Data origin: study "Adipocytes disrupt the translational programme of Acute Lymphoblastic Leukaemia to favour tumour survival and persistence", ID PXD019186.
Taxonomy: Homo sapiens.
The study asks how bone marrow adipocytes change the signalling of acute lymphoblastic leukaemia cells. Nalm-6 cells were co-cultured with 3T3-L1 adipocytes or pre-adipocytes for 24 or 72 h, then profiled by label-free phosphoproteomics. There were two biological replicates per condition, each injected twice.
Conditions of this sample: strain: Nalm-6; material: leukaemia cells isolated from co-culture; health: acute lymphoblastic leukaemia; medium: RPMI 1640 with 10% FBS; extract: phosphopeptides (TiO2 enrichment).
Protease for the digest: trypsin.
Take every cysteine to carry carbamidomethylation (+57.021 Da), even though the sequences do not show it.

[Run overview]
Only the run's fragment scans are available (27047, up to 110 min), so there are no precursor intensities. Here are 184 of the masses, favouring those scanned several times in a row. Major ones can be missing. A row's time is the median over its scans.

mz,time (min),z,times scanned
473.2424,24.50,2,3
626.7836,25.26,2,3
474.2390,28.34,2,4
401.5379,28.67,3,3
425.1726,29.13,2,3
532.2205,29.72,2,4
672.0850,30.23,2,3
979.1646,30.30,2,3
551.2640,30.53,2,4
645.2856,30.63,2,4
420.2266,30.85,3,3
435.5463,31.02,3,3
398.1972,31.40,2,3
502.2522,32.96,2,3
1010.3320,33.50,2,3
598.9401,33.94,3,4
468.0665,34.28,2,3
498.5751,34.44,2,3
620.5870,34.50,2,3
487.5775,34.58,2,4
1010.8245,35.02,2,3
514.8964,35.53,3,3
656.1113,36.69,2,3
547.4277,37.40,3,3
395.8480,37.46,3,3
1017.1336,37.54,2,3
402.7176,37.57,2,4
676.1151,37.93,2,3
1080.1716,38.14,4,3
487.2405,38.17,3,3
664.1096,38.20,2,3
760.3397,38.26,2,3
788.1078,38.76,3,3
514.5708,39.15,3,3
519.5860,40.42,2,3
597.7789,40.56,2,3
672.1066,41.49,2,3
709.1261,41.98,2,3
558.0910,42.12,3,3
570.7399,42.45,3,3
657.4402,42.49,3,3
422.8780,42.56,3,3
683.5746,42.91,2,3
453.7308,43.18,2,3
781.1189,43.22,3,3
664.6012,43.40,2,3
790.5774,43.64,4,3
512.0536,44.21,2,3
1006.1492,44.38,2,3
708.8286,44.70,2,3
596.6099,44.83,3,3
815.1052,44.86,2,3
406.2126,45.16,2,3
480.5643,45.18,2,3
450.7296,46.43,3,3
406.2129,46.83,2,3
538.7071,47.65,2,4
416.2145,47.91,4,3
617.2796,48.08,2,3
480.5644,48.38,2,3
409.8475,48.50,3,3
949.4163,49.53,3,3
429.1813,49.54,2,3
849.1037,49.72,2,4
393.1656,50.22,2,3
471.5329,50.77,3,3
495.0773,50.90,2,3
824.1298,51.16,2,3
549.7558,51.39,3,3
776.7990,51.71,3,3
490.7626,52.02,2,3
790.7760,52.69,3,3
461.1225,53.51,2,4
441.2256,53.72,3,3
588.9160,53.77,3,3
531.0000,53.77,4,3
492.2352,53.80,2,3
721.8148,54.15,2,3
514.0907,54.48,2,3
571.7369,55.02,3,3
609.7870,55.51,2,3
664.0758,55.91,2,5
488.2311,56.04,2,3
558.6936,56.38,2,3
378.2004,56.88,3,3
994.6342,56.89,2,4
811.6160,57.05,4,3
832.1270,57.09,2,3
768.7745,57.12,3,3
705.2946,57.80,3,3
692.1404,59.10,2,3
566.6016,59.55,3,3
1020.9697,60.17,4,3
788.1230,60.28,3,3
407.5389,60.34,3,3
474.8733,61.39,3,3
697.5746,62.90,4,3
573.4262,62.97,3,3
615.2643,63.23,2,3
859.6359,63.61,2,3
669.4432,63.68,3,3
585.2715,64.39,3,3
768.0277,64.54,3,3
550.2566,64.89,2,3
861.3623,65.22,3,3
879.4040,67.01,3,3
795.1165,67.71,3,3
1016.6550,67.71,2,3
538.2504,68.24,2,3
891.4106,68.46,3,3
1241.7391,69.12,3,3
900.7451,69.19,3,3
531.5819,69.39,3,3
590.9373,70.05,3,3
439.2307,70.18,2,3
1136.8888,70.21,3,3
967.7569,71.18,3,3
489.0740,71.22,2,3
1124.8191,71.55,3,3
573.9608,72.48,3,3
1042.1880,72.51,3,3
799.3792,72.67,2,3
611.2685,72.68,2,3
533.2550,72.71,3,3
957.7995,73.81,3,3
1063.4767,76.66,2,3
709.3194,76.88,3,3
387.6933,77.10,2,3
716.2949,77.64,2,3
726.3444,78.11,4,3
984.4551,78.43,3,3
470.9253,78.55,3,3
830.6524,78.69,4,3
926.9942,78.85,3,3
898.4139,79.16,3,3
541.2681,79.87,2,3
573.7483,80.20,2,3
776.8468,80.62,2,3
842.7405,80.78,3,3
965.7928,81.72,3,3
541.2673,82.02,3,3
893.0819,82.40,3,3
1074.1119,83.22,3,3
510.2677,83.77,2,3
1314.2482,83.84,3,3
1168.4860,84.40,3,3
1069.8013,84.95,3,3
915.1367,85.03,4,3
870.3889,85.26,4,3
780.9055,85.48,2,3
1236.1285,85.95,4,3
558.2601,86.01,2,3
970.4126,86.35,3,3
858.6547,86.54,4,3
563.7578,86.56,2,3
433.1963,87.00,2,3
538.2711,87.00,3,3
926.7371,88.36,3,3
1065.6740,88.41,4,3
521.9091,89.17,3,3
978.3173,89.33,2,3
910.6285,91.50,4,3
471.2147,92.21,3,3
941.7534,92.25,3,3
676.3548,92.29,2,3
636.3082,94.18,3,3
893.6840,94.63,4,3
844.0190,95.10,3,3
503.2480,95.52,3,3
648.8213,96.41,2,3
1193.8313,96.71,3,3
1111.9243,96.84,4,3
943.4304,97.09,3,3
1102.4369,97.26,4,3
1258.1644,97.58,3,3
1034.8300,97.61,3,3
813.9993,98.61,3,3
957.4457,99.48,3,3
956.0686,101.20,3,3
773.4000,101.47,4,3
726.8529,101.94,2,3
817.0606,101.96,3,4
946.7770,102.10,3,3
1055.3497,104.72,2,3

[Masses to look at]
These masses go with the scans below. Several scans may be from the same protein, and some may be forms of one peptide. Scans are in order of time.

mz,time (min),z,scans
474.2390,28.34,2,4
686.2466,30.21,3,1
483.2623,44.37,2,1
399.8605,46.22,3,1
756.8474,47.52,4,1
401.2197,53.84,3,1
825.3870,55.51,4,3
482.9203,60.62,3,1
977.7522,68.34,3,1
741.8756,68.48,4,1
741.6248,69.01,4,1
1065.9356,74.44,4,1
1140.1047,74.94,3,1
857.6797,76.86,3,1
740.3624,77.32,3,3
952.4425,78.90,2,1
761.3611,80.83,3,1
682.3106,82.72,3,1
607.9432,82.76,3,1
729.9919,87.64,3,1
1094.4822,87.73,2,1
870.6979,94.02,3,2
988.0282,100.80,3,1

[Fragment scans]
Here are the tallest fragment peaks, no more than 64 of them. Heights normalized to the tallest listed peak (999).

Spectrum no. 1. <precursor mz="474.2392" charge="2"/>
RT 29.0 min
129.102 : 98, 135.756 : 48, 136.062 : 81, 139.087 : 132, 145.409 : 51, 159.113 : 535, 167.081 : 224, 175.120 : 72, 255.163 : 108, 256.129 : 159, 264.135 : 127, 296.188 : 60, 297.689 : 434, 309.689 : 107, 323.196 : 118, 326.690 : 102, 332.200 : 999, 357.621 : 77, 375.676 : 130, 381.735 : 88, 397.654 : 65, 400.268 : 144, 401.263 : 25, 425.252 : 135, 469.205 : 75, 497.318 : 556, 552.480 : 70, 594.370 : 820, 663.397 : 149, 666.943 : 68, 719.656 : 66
Leading candidate: SVS(+79.97)PPPKR (good, 95%)
Protein: Serine/arginine-rich splicing factor 6 (SRSF6, Q13247)
Assigned peaks:
a2: 159.11
y1: 175.12
b3-H3PO4: 256.13
y5++: 297.69
y6-H3PO4++: 332.20
y7-H3PO4++: 381.74
y3: 400.27
precursor-H3PO4++: 425.25
y4: 497.32
y5: 594.37
y6-H3PO4: 663.40

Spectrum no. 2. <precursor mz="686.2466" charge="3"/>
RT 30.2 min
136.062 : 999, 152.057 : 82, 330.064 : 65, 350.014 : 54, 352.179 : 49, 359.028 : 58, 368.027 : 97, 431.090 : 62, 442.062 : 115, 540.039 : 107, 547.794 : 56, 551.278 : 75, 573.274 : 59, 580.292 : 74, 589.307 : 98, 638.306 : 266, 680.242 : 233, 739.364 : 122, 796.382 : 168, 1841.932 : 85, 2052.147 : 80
Leading candidate: S(+79.97)RTGS(+79.97)ESS(+79.97)QTGTSTTSSR (speculative, 20%); alternatively S(+79.97)RTGS(+79.97)ES(+79.97)SQTGTSTTSSR (speculative, 15%); alternatively S(+79.97)RT(+79.97)GSESS(+79.97)QTGTSTTSSR (speculative, 10%); alternatively S(+79.97)RT(+79.97)GSES(+79.97)SQTGTSTTSSR (speculative, 10%); alternatively another sequence or form (tentative, 45%)
Protein: Eukaryotic translation initiation factor 4B (EIF4B, P23588), if the peptide is right
Assigned peaks for the first candidate:
y5: 551.28
y6: 638.31
precursor-H2O+++: 680.24
y7: 739.36
y8: 796.38

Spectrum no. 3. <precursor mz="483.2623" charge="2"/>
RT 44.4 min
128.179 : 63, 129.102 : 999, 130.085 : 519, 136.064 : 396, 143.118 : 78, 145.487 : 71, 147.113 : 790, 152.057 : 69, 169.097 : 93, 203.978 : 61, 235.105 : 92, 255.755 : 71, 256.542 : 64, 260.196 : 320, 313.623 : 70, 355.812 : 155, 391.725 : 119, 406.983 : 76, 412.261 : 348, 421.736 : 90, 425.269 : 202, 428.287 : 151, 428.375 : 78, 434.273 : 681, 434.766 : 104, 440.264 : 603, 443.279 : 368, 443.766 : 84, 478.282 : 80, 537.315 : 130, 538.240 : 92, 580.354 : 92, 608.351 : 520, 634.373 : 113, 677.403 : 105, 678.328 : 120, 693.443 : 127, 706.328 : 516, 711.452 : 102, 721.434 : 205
Leading candidate: LRTS(+79.97)PALK (fair, 75%); alternatively LRT(+79.97)SPALK (speculative, 5%); alternatively another sequence or form (speculative, 20%)
Protein: Centrosomal protein of 170 kDa (CEP170, Q5SW79)
Assigned peaks for the first candidate:
y1-H2O: 129.10
y1-NH3: 130.09
y1: 147.11
int PA: 169.10
y2: 260.20
y4: 428.29
precursor-H3PO4++: 434.27
b4-H3PO4: 440.26
b5-H3PO4: 537.32
b4: 538.24
b6-H3PO4: 608.35
y6-H2O: 678.33
b6: 706.33
b7-H3PO4: 721.43

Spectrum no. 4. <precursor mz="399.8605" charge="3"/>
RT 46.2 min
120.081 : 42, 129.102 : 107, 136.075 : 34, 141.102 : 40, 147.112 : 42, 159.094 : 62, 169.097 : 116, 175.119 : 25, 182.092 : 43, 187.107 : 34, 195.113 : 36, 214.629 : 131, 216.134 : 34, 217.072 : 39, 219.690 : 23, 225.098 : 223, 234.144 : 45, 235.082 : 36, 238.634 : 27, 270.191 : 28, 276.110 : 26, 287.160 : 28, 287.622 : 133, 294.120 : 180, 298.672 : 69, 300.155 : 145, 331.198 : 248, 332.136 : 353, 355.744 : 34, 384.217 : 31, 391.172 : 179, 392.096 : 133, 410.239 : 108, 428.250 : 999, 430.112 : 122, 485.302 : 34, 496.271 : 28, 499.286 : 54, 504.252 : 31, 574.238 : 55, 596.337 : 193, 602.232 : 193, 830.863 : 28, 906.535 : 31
Leading candidate: INLSAPIM(+15.99)S(+79.97)R (tentative, 60%); alternatively another sequence or form (tentative, 40%)
Protein: DNA replication licensing factor MCM6 (MCM6, Q14566), if the peptide is right
Assigned peaks:
y1: 175.12
y3-H3PO4: 391.17
b4-H2O: 410.24
b4: 428.25
b5: 499.29
b6: 596.34
y4: 602.23

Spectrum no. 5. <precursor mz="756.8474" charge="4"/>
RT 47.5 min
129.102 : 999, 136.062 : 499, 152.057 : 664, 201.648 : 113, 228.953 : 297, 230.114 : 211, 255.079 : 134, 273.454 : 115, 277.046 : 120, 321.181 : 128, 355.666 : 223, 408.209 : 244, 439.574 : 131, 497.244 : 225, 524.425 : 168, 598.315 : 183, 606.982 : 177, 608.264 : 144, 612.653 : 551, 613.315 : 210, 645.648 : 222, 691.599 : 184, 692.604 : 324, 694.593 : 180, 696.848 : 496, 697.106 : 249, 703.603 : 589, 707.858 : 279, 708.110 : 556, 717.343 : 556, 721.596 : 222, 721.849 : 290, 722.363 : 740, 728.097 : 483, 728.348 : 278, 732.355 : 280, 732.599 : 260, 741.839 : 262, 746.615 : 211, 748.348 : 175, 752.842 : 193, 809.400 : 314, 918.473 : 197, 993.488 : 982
Leading candidate: unassigned

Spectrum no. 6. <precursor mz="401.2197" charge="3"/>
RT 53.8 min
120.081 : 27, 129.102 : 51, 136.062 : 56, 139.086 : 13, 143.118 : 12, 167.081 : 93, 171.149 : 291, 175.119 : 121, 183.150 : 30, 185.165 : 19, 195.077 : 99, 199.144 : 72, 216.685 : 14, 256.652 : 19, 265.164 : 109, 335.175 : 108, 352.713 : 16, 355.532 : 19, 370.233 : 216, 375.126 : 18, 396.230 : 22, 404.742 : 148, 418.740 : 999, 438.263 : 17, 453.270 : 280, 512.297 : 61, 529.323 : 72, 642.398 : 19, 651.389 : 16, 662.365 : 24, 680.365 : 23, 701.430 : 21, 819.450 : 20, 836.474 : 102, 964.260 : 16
Leading candidate: VVPS(+79.97)PLPTRR (firm, 99%)
Protein: Calcium-regulated heat-stable protein 1 (CARHSP1, Q9Y2V2)
Assigned peaks:
a2: 171.15
y1: 175.12
b2: 199.14
y4-NH3++: 256.65
y4++: 265.16
y8+++: 335.18
y6++: 370.23
y7-H3PO4++: 404.74
y8-H3PO4++: 453.27
y4-NH3: 512.30
y4: 529.32
y5: 642.40

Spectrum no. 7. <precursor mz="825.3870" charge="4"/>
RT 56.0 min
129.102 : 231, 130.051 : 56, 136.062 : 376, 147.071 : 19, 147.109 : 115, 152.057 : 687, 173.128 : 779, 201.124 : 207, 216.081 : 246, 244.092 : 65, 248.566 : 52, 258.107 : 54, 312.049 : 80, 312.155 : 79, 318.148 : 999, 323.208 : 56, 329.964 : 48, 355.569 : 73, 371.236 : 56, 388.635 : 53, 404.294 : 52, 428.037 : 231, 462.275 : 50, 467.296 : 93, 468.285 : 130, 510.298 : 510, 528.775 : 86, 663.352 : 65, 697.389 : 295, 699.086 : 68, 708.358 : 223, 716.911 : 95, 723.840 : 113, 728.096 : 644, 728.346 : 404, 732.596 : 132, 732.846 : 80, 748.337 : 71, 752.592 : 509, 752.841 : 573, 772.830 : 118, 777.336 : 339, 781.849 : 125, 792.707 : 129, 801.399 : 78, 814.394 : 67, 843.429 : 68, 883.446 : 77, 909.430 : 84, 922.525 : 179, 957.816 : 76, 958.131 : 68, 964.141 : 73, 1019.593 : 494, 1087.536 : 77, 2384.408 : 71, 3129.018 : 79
Leading candidate: SLENETLNKEEDCHS(+79.97)PTSKPPKPDQPLK (tentative, 55%); alternatively SLENET(+79.97)LNKEEDCHSPTSKPPKPDQPLK (speculative, 25%); alternatively another sequence or form (speculative, 20%)
Protein: Eukaryotic translation initiation factor 4B (EIF4B, P23588), if the peptide is right
Assigned peaks for the first candidate:
y1-H2O: 129.10
a2: 173.13
b2: 201.12
b3-H2O: 312.16
int KPP: 323.21
y4-H2O: 467.30
y4-NH3: 468.29
y9++: 510.30
y6: 697.39
y13++: 716.91
b13-H2O++: 772.83
b13++: 781.85
y23+++: 909.43
y8: 922.53
y9: 1019.59

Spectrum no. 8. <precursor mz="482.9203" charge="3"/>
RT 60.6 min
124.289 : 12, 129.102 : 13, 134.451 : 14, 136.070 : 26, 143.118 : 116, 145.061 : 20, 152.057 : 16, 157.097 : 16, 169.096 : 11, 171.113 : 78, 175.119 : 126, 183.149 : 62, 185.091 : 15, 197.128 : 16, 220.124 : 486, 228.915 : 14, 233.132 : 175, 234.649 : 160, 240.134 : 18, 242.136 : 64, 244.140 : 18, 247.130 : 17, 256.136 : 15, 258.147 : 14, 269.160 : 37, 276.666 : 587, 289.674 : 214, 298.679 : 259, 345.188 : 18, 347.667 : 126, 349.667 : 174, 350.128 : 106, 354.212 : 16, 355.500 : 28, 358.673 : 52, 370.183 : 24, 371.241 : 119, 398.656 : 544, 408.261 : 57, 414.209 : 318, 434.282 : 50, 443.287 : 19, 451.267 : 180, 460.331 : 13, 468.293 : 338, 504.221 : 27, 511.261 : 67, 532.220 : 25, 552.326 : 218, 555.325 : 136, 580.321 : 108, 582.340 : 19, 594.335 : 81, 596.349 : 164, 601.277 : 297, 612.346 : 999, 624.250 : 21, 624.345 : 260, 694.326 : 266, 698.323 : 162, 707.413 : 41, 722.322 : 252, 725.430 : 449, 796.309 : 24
Leading candidate: RSTS(+79.97)PIIGSPPVR (firm, 98%)
Protein: Protein PAT1 homolog 1 (PATL1, Q86TB9)
Assigned peaks:
int IG-CO: 143.12
int GS: 145.06
int SP-CO: 157.10
int IG: 171.11
y1: 175.12
int SP: 185.09
int PV: 197.13
y4++: 234.65
int IGS-H2O: 240.13
b2: 244.14
b5-H3PO4++: 256.14
int IGS: 258.15
y5-H2O++: 269.16
b3: 345.19
y3-NH3: 354.21
y3: 371.24
b4-H3PO4: 414.21
y4-NH3: 451.27
y4: 468.29
b5-H3PO4: 511.26
y5: 555.33
y6-H2O: 594.34
y6: 612.35
b6-H3PO4: 624.35
a6: 694.33
y7-H2O: 707.41
b6: 722.32
y7: 725.43

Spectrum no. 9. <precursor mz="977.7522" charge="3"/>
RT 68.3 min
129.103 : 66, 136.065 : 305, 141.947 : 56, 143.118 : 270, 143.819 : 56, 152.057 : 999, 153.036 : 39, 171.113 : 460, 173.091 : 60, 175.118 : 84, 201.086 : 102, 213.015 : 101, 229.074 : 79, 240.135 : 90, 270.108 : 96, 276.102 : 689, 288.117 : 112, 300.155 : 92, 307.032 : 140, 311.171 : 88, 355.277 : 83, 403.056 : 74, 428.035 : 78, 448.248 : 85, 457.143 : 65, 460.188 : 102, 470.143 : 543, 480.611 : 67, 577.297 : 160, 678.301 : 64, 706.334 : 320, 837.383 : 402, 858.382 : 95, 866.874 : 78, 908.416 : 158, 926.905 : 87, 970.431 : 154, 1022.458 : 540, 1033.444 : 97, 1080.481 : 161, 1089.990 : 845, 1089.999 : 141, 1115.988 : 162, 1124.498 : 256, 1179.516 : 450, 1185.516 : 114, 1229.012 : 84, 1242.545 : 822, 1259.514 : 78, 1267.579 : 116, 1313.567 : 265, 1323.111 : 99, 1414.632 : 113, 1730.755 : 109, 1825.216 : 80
Leading candidate: VAESAQS(+79.97)PAAAHTTDTAGYNAMEESVSR (firm, 98%)
Protein: Breast cancer type 1 susceptibility protein (BRCA1, P38398)
Assigned peaks:
a2: 143.12
b2: 171.11
int TA: 173.09
y1: 175.12
int AE: 201.09
int PAA: 240.14
int AES-H2O: 270.11
int AES: 288.12
b3: 300.16
int PAAA: 311.17
y4: 448.25
y5: 577.30
y6: 706.33
y7: 837.38
y8: 908.42
y18++: 970.43
y9: 1022.46
y21++: 1089.99
y22-H3PO4++: 1124.50
y10: 1185.52
y23-NH3++: 1229.01
y11: 1242.55
y25-H3PO4++: 1267.58
y12: 1313.57
y13: 1414.63

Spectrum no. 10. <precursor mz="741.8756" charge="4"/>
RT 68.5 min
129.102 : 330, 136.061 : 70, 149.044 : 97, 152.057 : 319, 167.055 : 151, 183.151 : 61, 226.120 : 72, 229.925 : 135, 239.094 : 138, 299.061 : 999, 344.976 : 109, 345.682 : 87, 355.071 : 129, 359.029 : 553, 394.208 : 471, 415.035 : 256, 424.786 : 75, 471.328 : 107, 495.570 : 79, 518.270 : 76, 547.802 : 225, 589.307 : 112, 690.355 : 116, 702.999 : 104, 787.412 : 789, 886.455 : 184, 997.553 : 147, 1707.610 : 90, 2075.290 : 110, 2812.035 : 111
Leading candidate: VSKPSQLQAHTPASQQT(+79.97)PPLPPYASPR with an M+1 precursor (speculative, 20%); alternatively VSKPSQLQAHT(+79.97)PASQQTPPLPPYASPR with an M+1 precursor (speculative, 20%); alternatively VSKPS(+79.97)QLQAHTPASQQTPPLPPYASPR with an M+1 precursor (speculative, 10%); alternatively VSKPSQLQAHTPAS(+79.97)QQTPPLPPYASPR with an M+1 precursor (speculative, 5%); alternatively another sequence or form (tentative, 45%)
Protein: Paired amphipathic helix protein Sin3a (SIN3A, Q96ST3), if the peptide is right
Assigned peaks for the first candidate:
y6++: 345.68
y7++: 394.21
y10++: 547.80
y6: 690.36
y7: 787.41
b17-H3PO4++: 886.46
y9: 997.55

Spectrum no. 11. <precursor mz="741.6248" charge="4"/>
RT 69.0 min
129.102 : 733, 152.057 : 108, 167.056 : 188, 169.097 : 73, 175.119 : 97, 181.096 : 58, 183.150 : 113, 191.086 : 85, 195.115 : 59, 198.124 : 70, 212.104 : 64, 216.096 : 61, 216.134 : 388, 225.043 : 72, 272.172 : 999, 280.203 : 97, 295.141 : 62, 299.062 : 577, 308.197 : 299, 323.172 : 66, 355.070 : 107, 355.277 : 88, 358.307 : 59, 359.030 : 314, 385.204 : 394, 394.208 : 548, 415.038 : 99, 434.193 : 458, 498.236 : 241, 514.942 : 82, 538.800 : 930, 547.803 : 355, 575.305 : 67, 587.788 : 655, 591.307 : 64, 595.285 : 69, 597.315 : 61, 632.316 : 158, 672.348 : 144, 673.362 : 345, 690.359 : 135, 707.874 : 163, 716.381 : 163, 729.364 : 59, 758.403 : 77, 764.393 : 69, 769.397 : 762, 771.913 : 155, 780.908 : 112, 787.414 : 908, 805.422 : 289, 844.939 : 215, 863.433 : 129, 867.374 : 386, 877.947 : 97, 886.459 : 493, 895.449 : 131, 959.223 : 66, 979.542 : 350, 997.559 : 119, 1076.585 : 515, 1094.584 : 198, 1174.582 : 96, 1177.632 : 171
Leading candidate: VSKPSQLQAHTPASQQTPPLPPYAS(+79.97)PR (fair, 80%); alternatively another sequence or form (speculative, 20%)
Protein: Paired amphipathic helix protein Sin3a (SIN3A, Q96ST3), if the peptide is right
Assigned peaks:
b2-H2O: 169.10
y1: 175.12
int PP: 195.12
int SK-H2O: 198.12
int SQ: 216.10
int SK: 216.13
y2: 272.17
int PPL: 308.20
y7-H3PO4++: 385.20
y7++: 434.19
b10++: 538.80
y5-H3PO4: 575.31
y10++: 587.79
b17+++: 597.32
y6-H3PO4: 672.35
b13++: 673.36
b14-H2O++: 707.87
y7-H3PO4: 769.40
b15-H2O++: 771.91
b15++: 780.91
b16++: 844.94
y7: 867.37
b17-H2O++: 886.46
b17++: 895.45
y9-H3PO4: 979.54
b10: 1076.59
y10: 1174.58
b11: 1177.63

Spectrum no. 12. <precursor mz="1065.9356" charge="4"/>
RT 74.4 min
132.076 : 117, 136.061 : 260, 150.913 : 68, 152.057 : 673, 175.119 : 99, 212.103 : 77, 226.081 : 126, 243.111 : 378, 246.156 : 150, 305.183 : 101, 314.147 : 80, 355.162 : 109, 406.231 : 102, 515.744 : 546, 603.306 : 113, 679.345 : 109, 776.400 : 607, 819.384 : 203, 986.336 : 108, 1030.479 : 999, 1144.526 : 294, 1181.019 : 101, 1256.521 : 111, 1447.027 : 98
Leading candidate: not identified

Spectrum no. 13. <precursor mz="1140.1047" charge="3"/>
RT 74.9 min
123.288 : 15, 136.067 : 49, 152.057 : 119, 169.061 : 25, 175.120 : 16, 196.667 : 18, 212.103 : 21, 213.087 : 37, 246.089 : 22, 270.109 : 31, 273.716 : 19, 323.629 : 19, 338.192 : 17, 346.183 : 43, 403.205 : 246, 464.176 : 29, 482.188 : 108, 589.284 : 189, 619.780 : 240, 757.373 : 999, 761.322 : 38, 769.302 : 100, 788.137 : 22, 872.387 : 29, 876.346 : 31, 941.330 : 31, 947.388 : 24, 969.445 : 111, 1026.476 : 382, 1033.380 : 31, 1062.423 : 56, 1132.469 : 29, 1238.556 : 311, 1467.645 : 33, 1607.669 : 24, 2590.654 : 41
Leading candidate: GQPGPNHEEDADS(+79.97)YENMDNPDGPDPAWGGGGR (fair, 75%); alternatively GQPGPNHEEDADSY(+79.97)ENMDNPDGPDPAWGGGGR (speculative, 15%)
Protein: B-lymphocyte antigen CD19 (CD19, P15391)
Assigned peaks for the first candidate:
b2-NH3: 169.06
y1: 175.12
int PN: 212.10
int PD: 213.09
int NM: 246.09
int PDG: 270.11
y4: 346.18
y5: 403.21
int PDGPD: 482.19
y6: 589.28
y13++: 619.78
y8: 757.37
y10: 969.45
y11: 1026.48
b11: 1132.47
y13: 1238.56

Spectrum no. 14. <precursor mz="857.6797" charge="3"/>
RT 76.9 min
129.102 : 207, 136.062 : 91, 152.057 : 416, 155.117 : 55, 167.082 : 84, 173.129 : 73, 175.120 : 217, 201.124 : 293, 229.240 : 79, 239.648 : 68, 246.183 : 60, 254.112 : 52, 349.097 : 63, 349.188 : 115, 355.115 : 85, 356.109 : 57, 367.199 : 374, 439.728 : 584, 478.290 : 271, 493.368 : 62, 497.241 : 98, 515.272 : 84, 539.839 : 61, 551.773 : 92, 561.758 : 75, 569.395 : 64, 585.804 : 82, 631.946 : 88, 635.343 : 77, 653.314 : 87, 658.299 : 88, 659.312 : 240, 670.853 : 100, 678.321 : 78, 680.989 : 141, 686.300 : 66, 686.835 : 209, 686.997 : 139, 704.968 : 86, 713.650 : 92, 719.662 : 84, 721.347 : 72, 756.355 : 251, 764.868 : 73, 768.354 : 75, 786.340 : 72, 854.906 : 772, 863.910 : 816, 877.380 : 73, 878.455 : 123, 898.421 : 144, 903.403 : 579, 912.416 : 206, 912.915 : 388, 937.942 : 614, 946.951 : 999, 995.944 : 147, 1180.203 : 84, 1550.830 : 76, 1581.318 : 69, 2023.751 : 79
Leading candidate: LSTT(+79.97)PS(+79.97)PTSS(+79.97)LHEDGVEDFRR (fair, 70%); alternatively LST(+79.97)TPS(+79.97)PTSS(+79.97)LHEDGVEDFRR (speculative, 15%); alternatively LSTT(+79.97)PS(+79.97)PTS(+79.97)SLHEDGVEDFRR (speculative, 5%)
Protein: TOX high mobility group box family member 4 (TOX4, O94842)
Assigned peaks for the first candidate:
a2: 173.13
y1: 175.12
b2: 201.12
y3++: 239.65
y7++: 439.73
y3: 478.29
y8++: 497.24
y9++: 561.76
y11-NH3++: 678.32
y11++: 686.84
y12-H3PO4++: 721.35
y13-H3PO4++: 764.87
y15-H3PO4++: 863.91
y7: 878.46
y17-H3PO4++: 995.94

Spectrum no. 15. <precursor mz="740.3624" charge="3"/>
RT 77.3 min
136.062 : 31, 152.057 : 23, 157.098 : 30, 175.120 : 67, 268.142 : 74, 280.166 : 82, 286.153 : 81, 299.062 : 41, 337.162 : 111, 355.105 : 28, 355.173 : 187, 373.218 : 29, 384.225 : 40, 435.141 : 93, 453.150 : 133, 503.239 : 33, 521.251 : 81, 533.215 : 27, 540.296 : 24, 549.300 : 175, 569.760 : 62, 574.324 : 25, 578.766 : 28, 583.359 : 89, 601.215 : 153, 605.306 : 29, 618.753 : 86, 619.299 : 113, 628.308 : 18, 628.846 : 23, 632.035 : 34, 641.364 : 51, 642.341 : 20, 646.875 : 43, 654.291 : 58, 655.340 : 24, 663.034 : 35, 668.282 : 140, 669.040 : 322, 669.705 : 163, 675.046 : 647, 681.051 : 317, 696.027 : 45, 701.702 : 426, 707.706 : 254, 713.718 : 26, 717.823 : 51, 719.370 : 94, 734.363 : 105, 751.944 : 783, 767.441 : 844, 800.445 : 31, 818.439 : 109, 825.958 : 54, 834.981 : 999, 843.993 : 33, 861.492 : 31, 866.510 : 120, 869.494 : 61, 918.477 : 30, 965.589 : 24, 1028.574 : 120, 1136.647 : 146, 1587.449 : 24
Leading candidate: ERS(+79.97)PS(+79.97)PLRGNVVPSPLPTR (firm, 99%)
Protein: Calcium-regulated heat-stable protein 1 (CARHSP1, Q9Y2V2)
Assigned peaks:
y1: 175.12
b2-H2O: 268.14
b2: 286.15
b3-H3PO4: 355.17
y3: 373.22
y7++: 384.23
b3-H2O: 435.14
b3: 453.15
b8-H2O++: 533.22
b10-H3PO4++: 578.77
y5: 583.36
b10-H2O++: 618.75
b11-H3PO4++: 628.31
y12++: 646.88
b11-H2O++: 668.28
precursor-H3PO4+++: 707.71
b12-H2O++: 717.82
precursor-H2O+++: 734.36
y14++: 751.94
y7: 767.44
y16-H3PO4++: 834.98
y8: 866.51
y17-H3PO4++: 918.48
y9: 965.59
y11: 1136.65

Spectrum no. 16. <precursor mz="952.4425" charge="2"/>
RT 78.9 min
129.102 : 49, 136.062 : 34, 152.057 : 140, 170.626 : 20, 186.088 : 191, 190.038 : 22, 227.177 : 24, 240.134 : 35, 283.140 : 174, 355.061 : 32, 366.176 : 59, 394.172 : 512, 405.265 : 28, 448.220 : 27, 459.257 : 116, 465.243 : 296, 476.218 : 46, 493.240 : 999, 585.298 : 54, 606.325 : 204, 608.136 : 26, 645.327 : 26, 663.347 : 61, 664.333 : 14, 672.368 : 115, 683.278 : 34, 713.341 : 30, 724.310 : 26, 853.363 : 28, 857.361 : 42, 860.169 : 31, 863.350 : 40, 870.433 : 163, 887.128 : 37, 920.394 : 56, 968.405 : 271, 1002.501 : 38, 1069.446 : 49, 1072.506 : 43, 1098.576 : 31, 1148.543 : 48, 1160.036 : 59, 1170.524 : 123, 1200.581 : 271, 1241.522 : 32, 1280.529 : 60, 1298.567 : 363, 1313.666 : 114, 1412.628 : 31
Leading candidate: (-17.03)-QPGQVIGATTPSTGS(+79.97)PTNK (firm, 98%)
Protein: YEATS domain-containing protein 2 (YEATS2, Q9ULM3)
Assigned peaks:
y1-H2O: 129.10
int GQ: 186.09
int PGQ: 283.14
a4: 366.18
b4: 394.17
y4: 459.26
a5: 465.24
b5-NH3: 476.22
b5: 493.24
y6-H3PO4: 585.30
b6: 606.33
b7: 663.35
y6: 683.28
y9-H3PO4: 870.43
y9: 968.41
y10: 1069.45
y13-H3PO4: 1200.58
y13: 1298.57
y14-H3PO4: 1313.67

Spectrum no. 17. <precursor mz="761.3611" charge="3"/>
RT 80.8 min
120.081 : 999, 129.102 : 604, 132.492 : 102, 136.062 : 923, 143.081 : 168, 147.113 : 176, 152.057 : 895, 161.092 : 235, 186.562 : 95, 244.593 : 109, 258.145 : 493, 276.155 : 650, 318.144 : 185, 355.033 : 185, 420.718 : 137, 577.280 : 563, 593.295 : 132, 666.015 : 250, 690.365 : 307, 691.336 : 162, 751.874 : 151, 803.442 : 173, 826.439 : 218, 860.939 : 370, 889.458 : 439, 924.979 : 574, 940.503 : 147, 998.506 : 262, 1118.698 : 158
Leading candidate: STFAGS(+79.97)PERESIHILSVDEK (good, 95%)
Protein: CWF19-like protein 2 (CWF19L2, Q2TBE0)
Assigned peaks:
imm F: 120.08
y1-H2O: 129.10
y1: 147.11
a2: 161.09
y2-H2O: 258.15
y2: 276.16
b3-H2O: 318.14
y5: 577.28
y6: 690.37
b13-H3PO4++: 691.34
y7: 803.44
y14++: 826.44
y15-H3PO4++: 860.94
y16-H3PO4++: 889.46
y17-H3PO4++: 924.98
y8: 940.50
y18-H3PO4++: 998.51

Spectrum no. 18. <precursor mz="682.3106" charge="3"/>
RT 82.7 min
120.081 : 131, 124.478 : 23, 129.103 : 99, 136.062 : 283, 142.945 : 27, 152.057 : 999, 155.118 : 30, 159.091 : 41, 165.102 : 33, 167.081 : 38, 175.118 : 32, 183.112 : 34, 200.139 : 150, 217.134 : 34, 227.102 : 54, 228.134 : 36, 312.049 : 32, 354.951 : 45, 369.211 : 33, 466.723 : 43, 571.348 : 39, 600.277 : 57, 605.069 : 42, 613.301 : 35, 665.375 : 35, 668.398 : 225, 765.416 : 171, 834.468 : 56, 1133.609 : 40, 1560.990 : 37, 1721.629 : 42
Leading candidate: unidentified

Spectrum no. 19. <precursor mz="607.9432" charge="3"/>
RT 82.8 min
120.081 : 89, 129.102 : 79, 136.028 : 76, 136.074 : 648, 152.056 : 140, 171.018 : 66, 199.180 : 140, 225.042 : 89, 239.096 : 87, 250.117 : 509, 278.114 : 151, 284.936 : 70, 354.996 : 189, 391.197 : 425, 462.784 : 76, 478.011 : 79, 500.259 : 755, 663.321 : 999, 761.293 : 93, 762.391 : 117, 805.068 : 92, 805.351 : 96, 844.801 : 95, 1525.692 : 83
Leading candidate: NYILDQTNVYGS(+79.97)AQR (good, 90%)
Protein: Heterogeneous nuclear ribonucleoprotein U-like protein 1 (HNRNPUL1, Q9BUJ2)
Assigned peaks:
imm Y: 136.07
a2: 250.12
b2: 278.11
b3: 391.20
y5-H3PO4: 500.26
y6-H3PO4: 663.32
y6: 761.29
y7-H3PO4: 762.39

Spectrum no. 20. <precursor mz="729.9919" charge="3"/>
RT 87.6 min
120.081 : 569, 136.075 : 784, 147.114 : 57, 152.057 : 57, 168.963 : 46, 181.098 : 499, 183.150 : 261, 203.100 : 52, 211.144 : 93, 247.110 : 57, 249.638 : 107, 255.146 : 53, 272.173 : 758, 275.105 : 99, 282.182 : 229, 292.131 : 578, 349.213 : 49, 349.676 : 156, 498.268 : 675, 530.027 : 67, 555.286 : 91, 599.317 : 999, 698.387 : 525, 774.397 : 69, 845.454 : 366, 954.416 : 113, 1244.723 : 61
Leading candidate: YQPLASTAS(+79.97)DNDFVTPEPR (tentative, 40%); alternatively YQPLAS(+79.97)TASDNDFVTPEPR (speculative, 30%); alternatively YQPLAST(+79.97)ASDNDFVTPEPR (speculative, 20%)
Protein: Condensin complex subunit 1 (NCAPD2, Q15021)
Assigned peaks for the first candidate:
imm F: 120.08
imm Y: 136.08
int PL-CO: 183.15
int PL: 211.14
y4++: 249.64
y2-NH3: 255.15
y2: 272.17
b2-NH3: 275.11
int PLA: 282.18
b2: 292.13
y4: 498.27
y5: 599.32
y6: 698.39
y7: 845.45

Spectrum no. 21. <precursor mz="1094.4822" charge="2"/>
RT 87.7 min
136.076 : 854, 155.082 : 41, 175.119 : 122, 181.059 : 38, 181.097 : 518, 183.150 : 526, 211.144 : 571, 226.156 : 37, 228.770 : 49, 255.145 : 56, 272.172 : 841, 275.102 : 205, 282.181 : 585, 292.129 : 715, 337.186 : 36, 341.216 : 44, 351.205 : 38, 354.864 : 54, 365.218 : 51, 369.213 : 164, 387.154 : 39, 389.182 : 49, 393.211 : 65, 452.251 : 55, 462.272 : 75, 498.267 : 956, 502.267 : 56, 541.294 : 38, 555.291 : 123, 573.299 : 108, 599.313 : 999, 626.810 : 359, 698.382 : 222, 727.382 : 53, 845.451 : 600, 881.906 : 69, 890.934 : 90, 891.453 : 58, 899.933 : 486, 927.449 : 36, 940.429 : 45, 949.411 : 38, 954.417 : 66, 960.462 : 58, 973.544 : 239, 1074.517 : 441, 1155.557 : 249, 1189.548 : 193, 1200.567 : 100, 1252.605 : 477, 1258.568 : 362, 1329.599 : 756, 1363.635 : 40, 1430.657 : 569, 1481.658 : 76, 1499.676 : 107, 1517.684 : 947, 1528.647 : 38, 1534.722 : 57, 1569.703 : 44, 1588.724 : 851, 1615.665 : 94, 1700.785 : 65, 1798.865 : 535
Leading candidate: YQPLASTAS(+79.97)DNDFVTPEPR (firm, 99%)
Protein: Condensin complex subunit 1 (NCAPD2, Q15021)
Assigned peaks:
imm Y: 136.08
y1: 175.12
int PL-CO: 183.15
int PL: 211.14
y2-NH3: 255.15
y2: 272.17
b2-NH3: 275.10
int PLA: 282.18
b2: 292.13
int PLAS: 369.21
b3: 389.18
y4: 498.27
b4: 502.27
int PLASTA: 541.29
b5-H2O: 555.29
b5: 573.30
y5: 599.31
y6: 698.38
y7: 845.45
y17-H3PO4++: 899.93
y9: 1074.52
y10: 1189.55
y11-H3PO4: 1258.57
y12-H3PO4: 1329.60
y13-H3PO4: 1430.66
y14-H3PO4: 1517.68
y15-H3PO4: 1588.72
y14: 1615.67
y17-H3PO4: 1798.87

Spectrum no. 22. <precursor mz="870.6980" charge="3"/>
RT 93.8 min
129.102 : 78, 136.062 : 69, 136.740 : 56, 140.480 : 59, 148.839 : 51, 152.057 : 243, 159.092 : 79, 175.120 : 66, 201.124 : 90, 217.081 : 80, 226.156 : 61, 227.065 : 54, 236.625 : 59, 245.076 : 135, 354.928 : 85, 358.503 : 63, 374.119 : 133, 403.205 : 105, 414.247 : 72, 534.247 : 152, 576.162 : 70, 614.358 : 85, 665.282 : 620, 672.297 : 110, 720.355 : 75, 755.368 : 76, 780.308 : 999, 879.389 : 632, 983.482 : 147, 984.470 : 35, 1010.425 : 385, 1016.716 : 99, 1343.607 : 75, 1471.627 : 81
Leading candidate: KPVWVDEEDEDEEMVDMMNNR (firm, 99%)
Protein: U3 small nucleolar RNA-associated protein 18 homolog (UTP18, Q9Y5J1)
Assigned peaks:
imm W: 159.09
y1: 175.12
int DE-CO: 217.08
b2: 226.16
int DE-H2O: 227.07
int DE: 245.08
int DEE: 374.12
y3: 403.21
y4: 534.25
y5: 665.28
y6: 780.31
y7: 879.39
b8: 983.48
y8: 1010.43
b12: 1471.63

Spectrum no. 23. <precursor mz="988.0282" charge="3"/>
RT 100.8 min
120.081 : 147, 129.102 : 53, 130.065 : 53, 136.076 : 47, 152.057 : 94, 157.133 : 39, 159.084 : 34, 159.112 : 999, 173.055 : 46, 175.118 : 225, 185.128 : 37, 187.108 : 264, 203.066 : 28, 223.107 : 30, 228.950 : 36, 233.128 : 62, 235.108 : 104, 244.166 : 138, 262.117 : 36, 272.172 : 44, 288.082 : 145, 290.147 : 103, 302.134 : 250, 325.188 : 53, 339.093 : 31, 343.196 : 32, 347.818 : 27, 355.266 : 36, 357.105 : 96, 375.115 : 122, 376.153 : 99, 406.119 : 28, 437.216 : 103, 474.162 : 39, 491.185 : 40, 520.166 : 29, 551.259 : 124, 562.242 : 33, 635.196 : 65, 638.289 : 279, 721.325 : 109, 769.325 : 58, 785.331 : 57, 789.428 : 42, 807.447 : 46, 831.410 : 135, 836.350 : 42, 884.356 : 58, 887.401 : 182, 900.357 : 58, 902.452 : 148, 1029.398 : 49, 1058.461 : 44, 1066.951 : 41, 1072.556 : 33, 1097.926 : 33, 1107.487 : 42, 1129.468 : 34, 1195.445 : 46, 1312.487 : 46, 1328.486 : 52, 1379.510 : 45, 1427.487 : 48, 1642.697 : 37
Leading candidate: DGDSYDPY(+79.97)DFSDTEEEMPQVHT(+79.97)PK (speculative, 20%); alternatively DGDSYDPYDFS(+79.97)DTEEEMPQVHT(+79.97)PK (speculative, 15%); alternatively DGDSYDPYDFSDT(+79.97)EEEMPQVHT(+79.97)PK (speculative, 15%); alternatively another sequence or form (tentative, 50%)
Protein: DNA replication licensing factor MCM3 (MCM3, P25205), if the peptide is right
Assigned peaks for the first candidate:
imm F: 120.08
y1-H2O: 129.10
imm Y: 136.08
b2: 173.06
y2: 244.17
b3: 288.08
b4-H2O: 357.11
b4: 375.12
b5-H2O: 520.17
y4: 562.24
b6-H2O: 635.20
y9-NH3: 1129.47

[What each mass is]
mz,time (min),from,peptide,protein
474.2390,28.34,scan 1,SVS(+79.97)PPPKR,SRSF6
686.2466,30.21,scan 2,S(+79.97)RTGS(+79.97)ESS(+79.97)QTGTSTTSSR (only a guess),"EIF4B, if the peptide is right"
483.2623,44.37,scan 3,LRTS(+79.97)PALK (site uncertain),CEP170
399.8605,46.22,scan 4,INLSAPIM(+15.99)S(+79.97)R (uncertain),"MCM6, if the peptide is right"
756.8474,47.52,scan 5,unknown,-
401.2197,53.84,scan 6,VVPS(+79.97)PLPTRR,CARHSP1
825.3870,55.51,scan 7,SLENETLNKEEDCHS(+79.97)PTSKPPKPDQPLK (uncertain),"EIF4B, if the peptide is right"
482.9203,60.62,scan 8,RSTS(+79.97)PIIGSPPVR,PATL1
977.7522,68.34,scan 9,VAESAQS(+79.97)PAAAHTTDTAGYNAMEESVSR,BRCA1
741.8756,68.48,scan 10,VSKPSQLQAHTPASQQT(+79.97)PPLPPYASPR with an M+1 precursor (only a guess),"SIN3A, if the peptide is right"
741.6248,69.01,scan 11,VSKPSQLQAHTPASQQTPPLPPYAS(+79.97)PR (uncertain),"SIN3A, if the peptide is right"
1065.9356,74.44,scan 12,unknown,-
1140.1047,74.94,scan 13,GQPGPNHEEDADS(+79.97)YENMDNPDGPDPAWGGGGR (site uncertain),CD19
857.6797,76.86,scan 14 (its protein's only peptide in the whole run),LSTT(+79.97)PS(+79.97)PTSS(+79.97)LHEDGVEDFRR (site uncertain),TOX4 (rests on one peptide)
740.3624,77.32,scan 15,ERS(+79.97)PS(+79.97)PLRGNVVPSPLPTR,CARHSP1
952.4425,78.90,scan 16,(-17.03)-QPGQVIGATTPSTGS(+79.97)PTNK,YEATS2
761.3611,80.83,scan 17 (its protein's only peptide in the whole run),STFAGS(+79.97)PERESIHILSVDEK,CWF19L2 (rests on one peptide)
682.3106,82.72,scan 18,unknown,-
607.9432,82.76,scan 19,NYILDQTNVYGS(+79.97)AQR,HNRNPUL1
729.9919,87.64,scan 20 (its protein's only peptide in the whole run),YQPLASTAS(+79.97)DNDFVTPEPR (site uncertain),NCAPD2 (rests on one peptide)
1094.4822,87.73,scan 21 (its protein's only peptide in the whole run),YQPLASTAS(+79.97)DNDFVTPEPR,NCAPD2 (rests on one peptide)
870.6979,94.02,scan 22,KPVWVDEEDEDEEMVDMMNNR,UTP18
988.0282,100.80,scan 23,DGDSYDPY(+79.97)DFSDTEEEMPQVHT(+79.97)PK (only a guess),"MCM3, if the peptide is right"

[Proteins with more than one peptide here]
- Scans 6 and 15: 2 peptides of Calcium-regulated heat-stable protein 1 (CARHSP1, Q9Y2V2). These scans cover residues 28-47 of its 147 residues.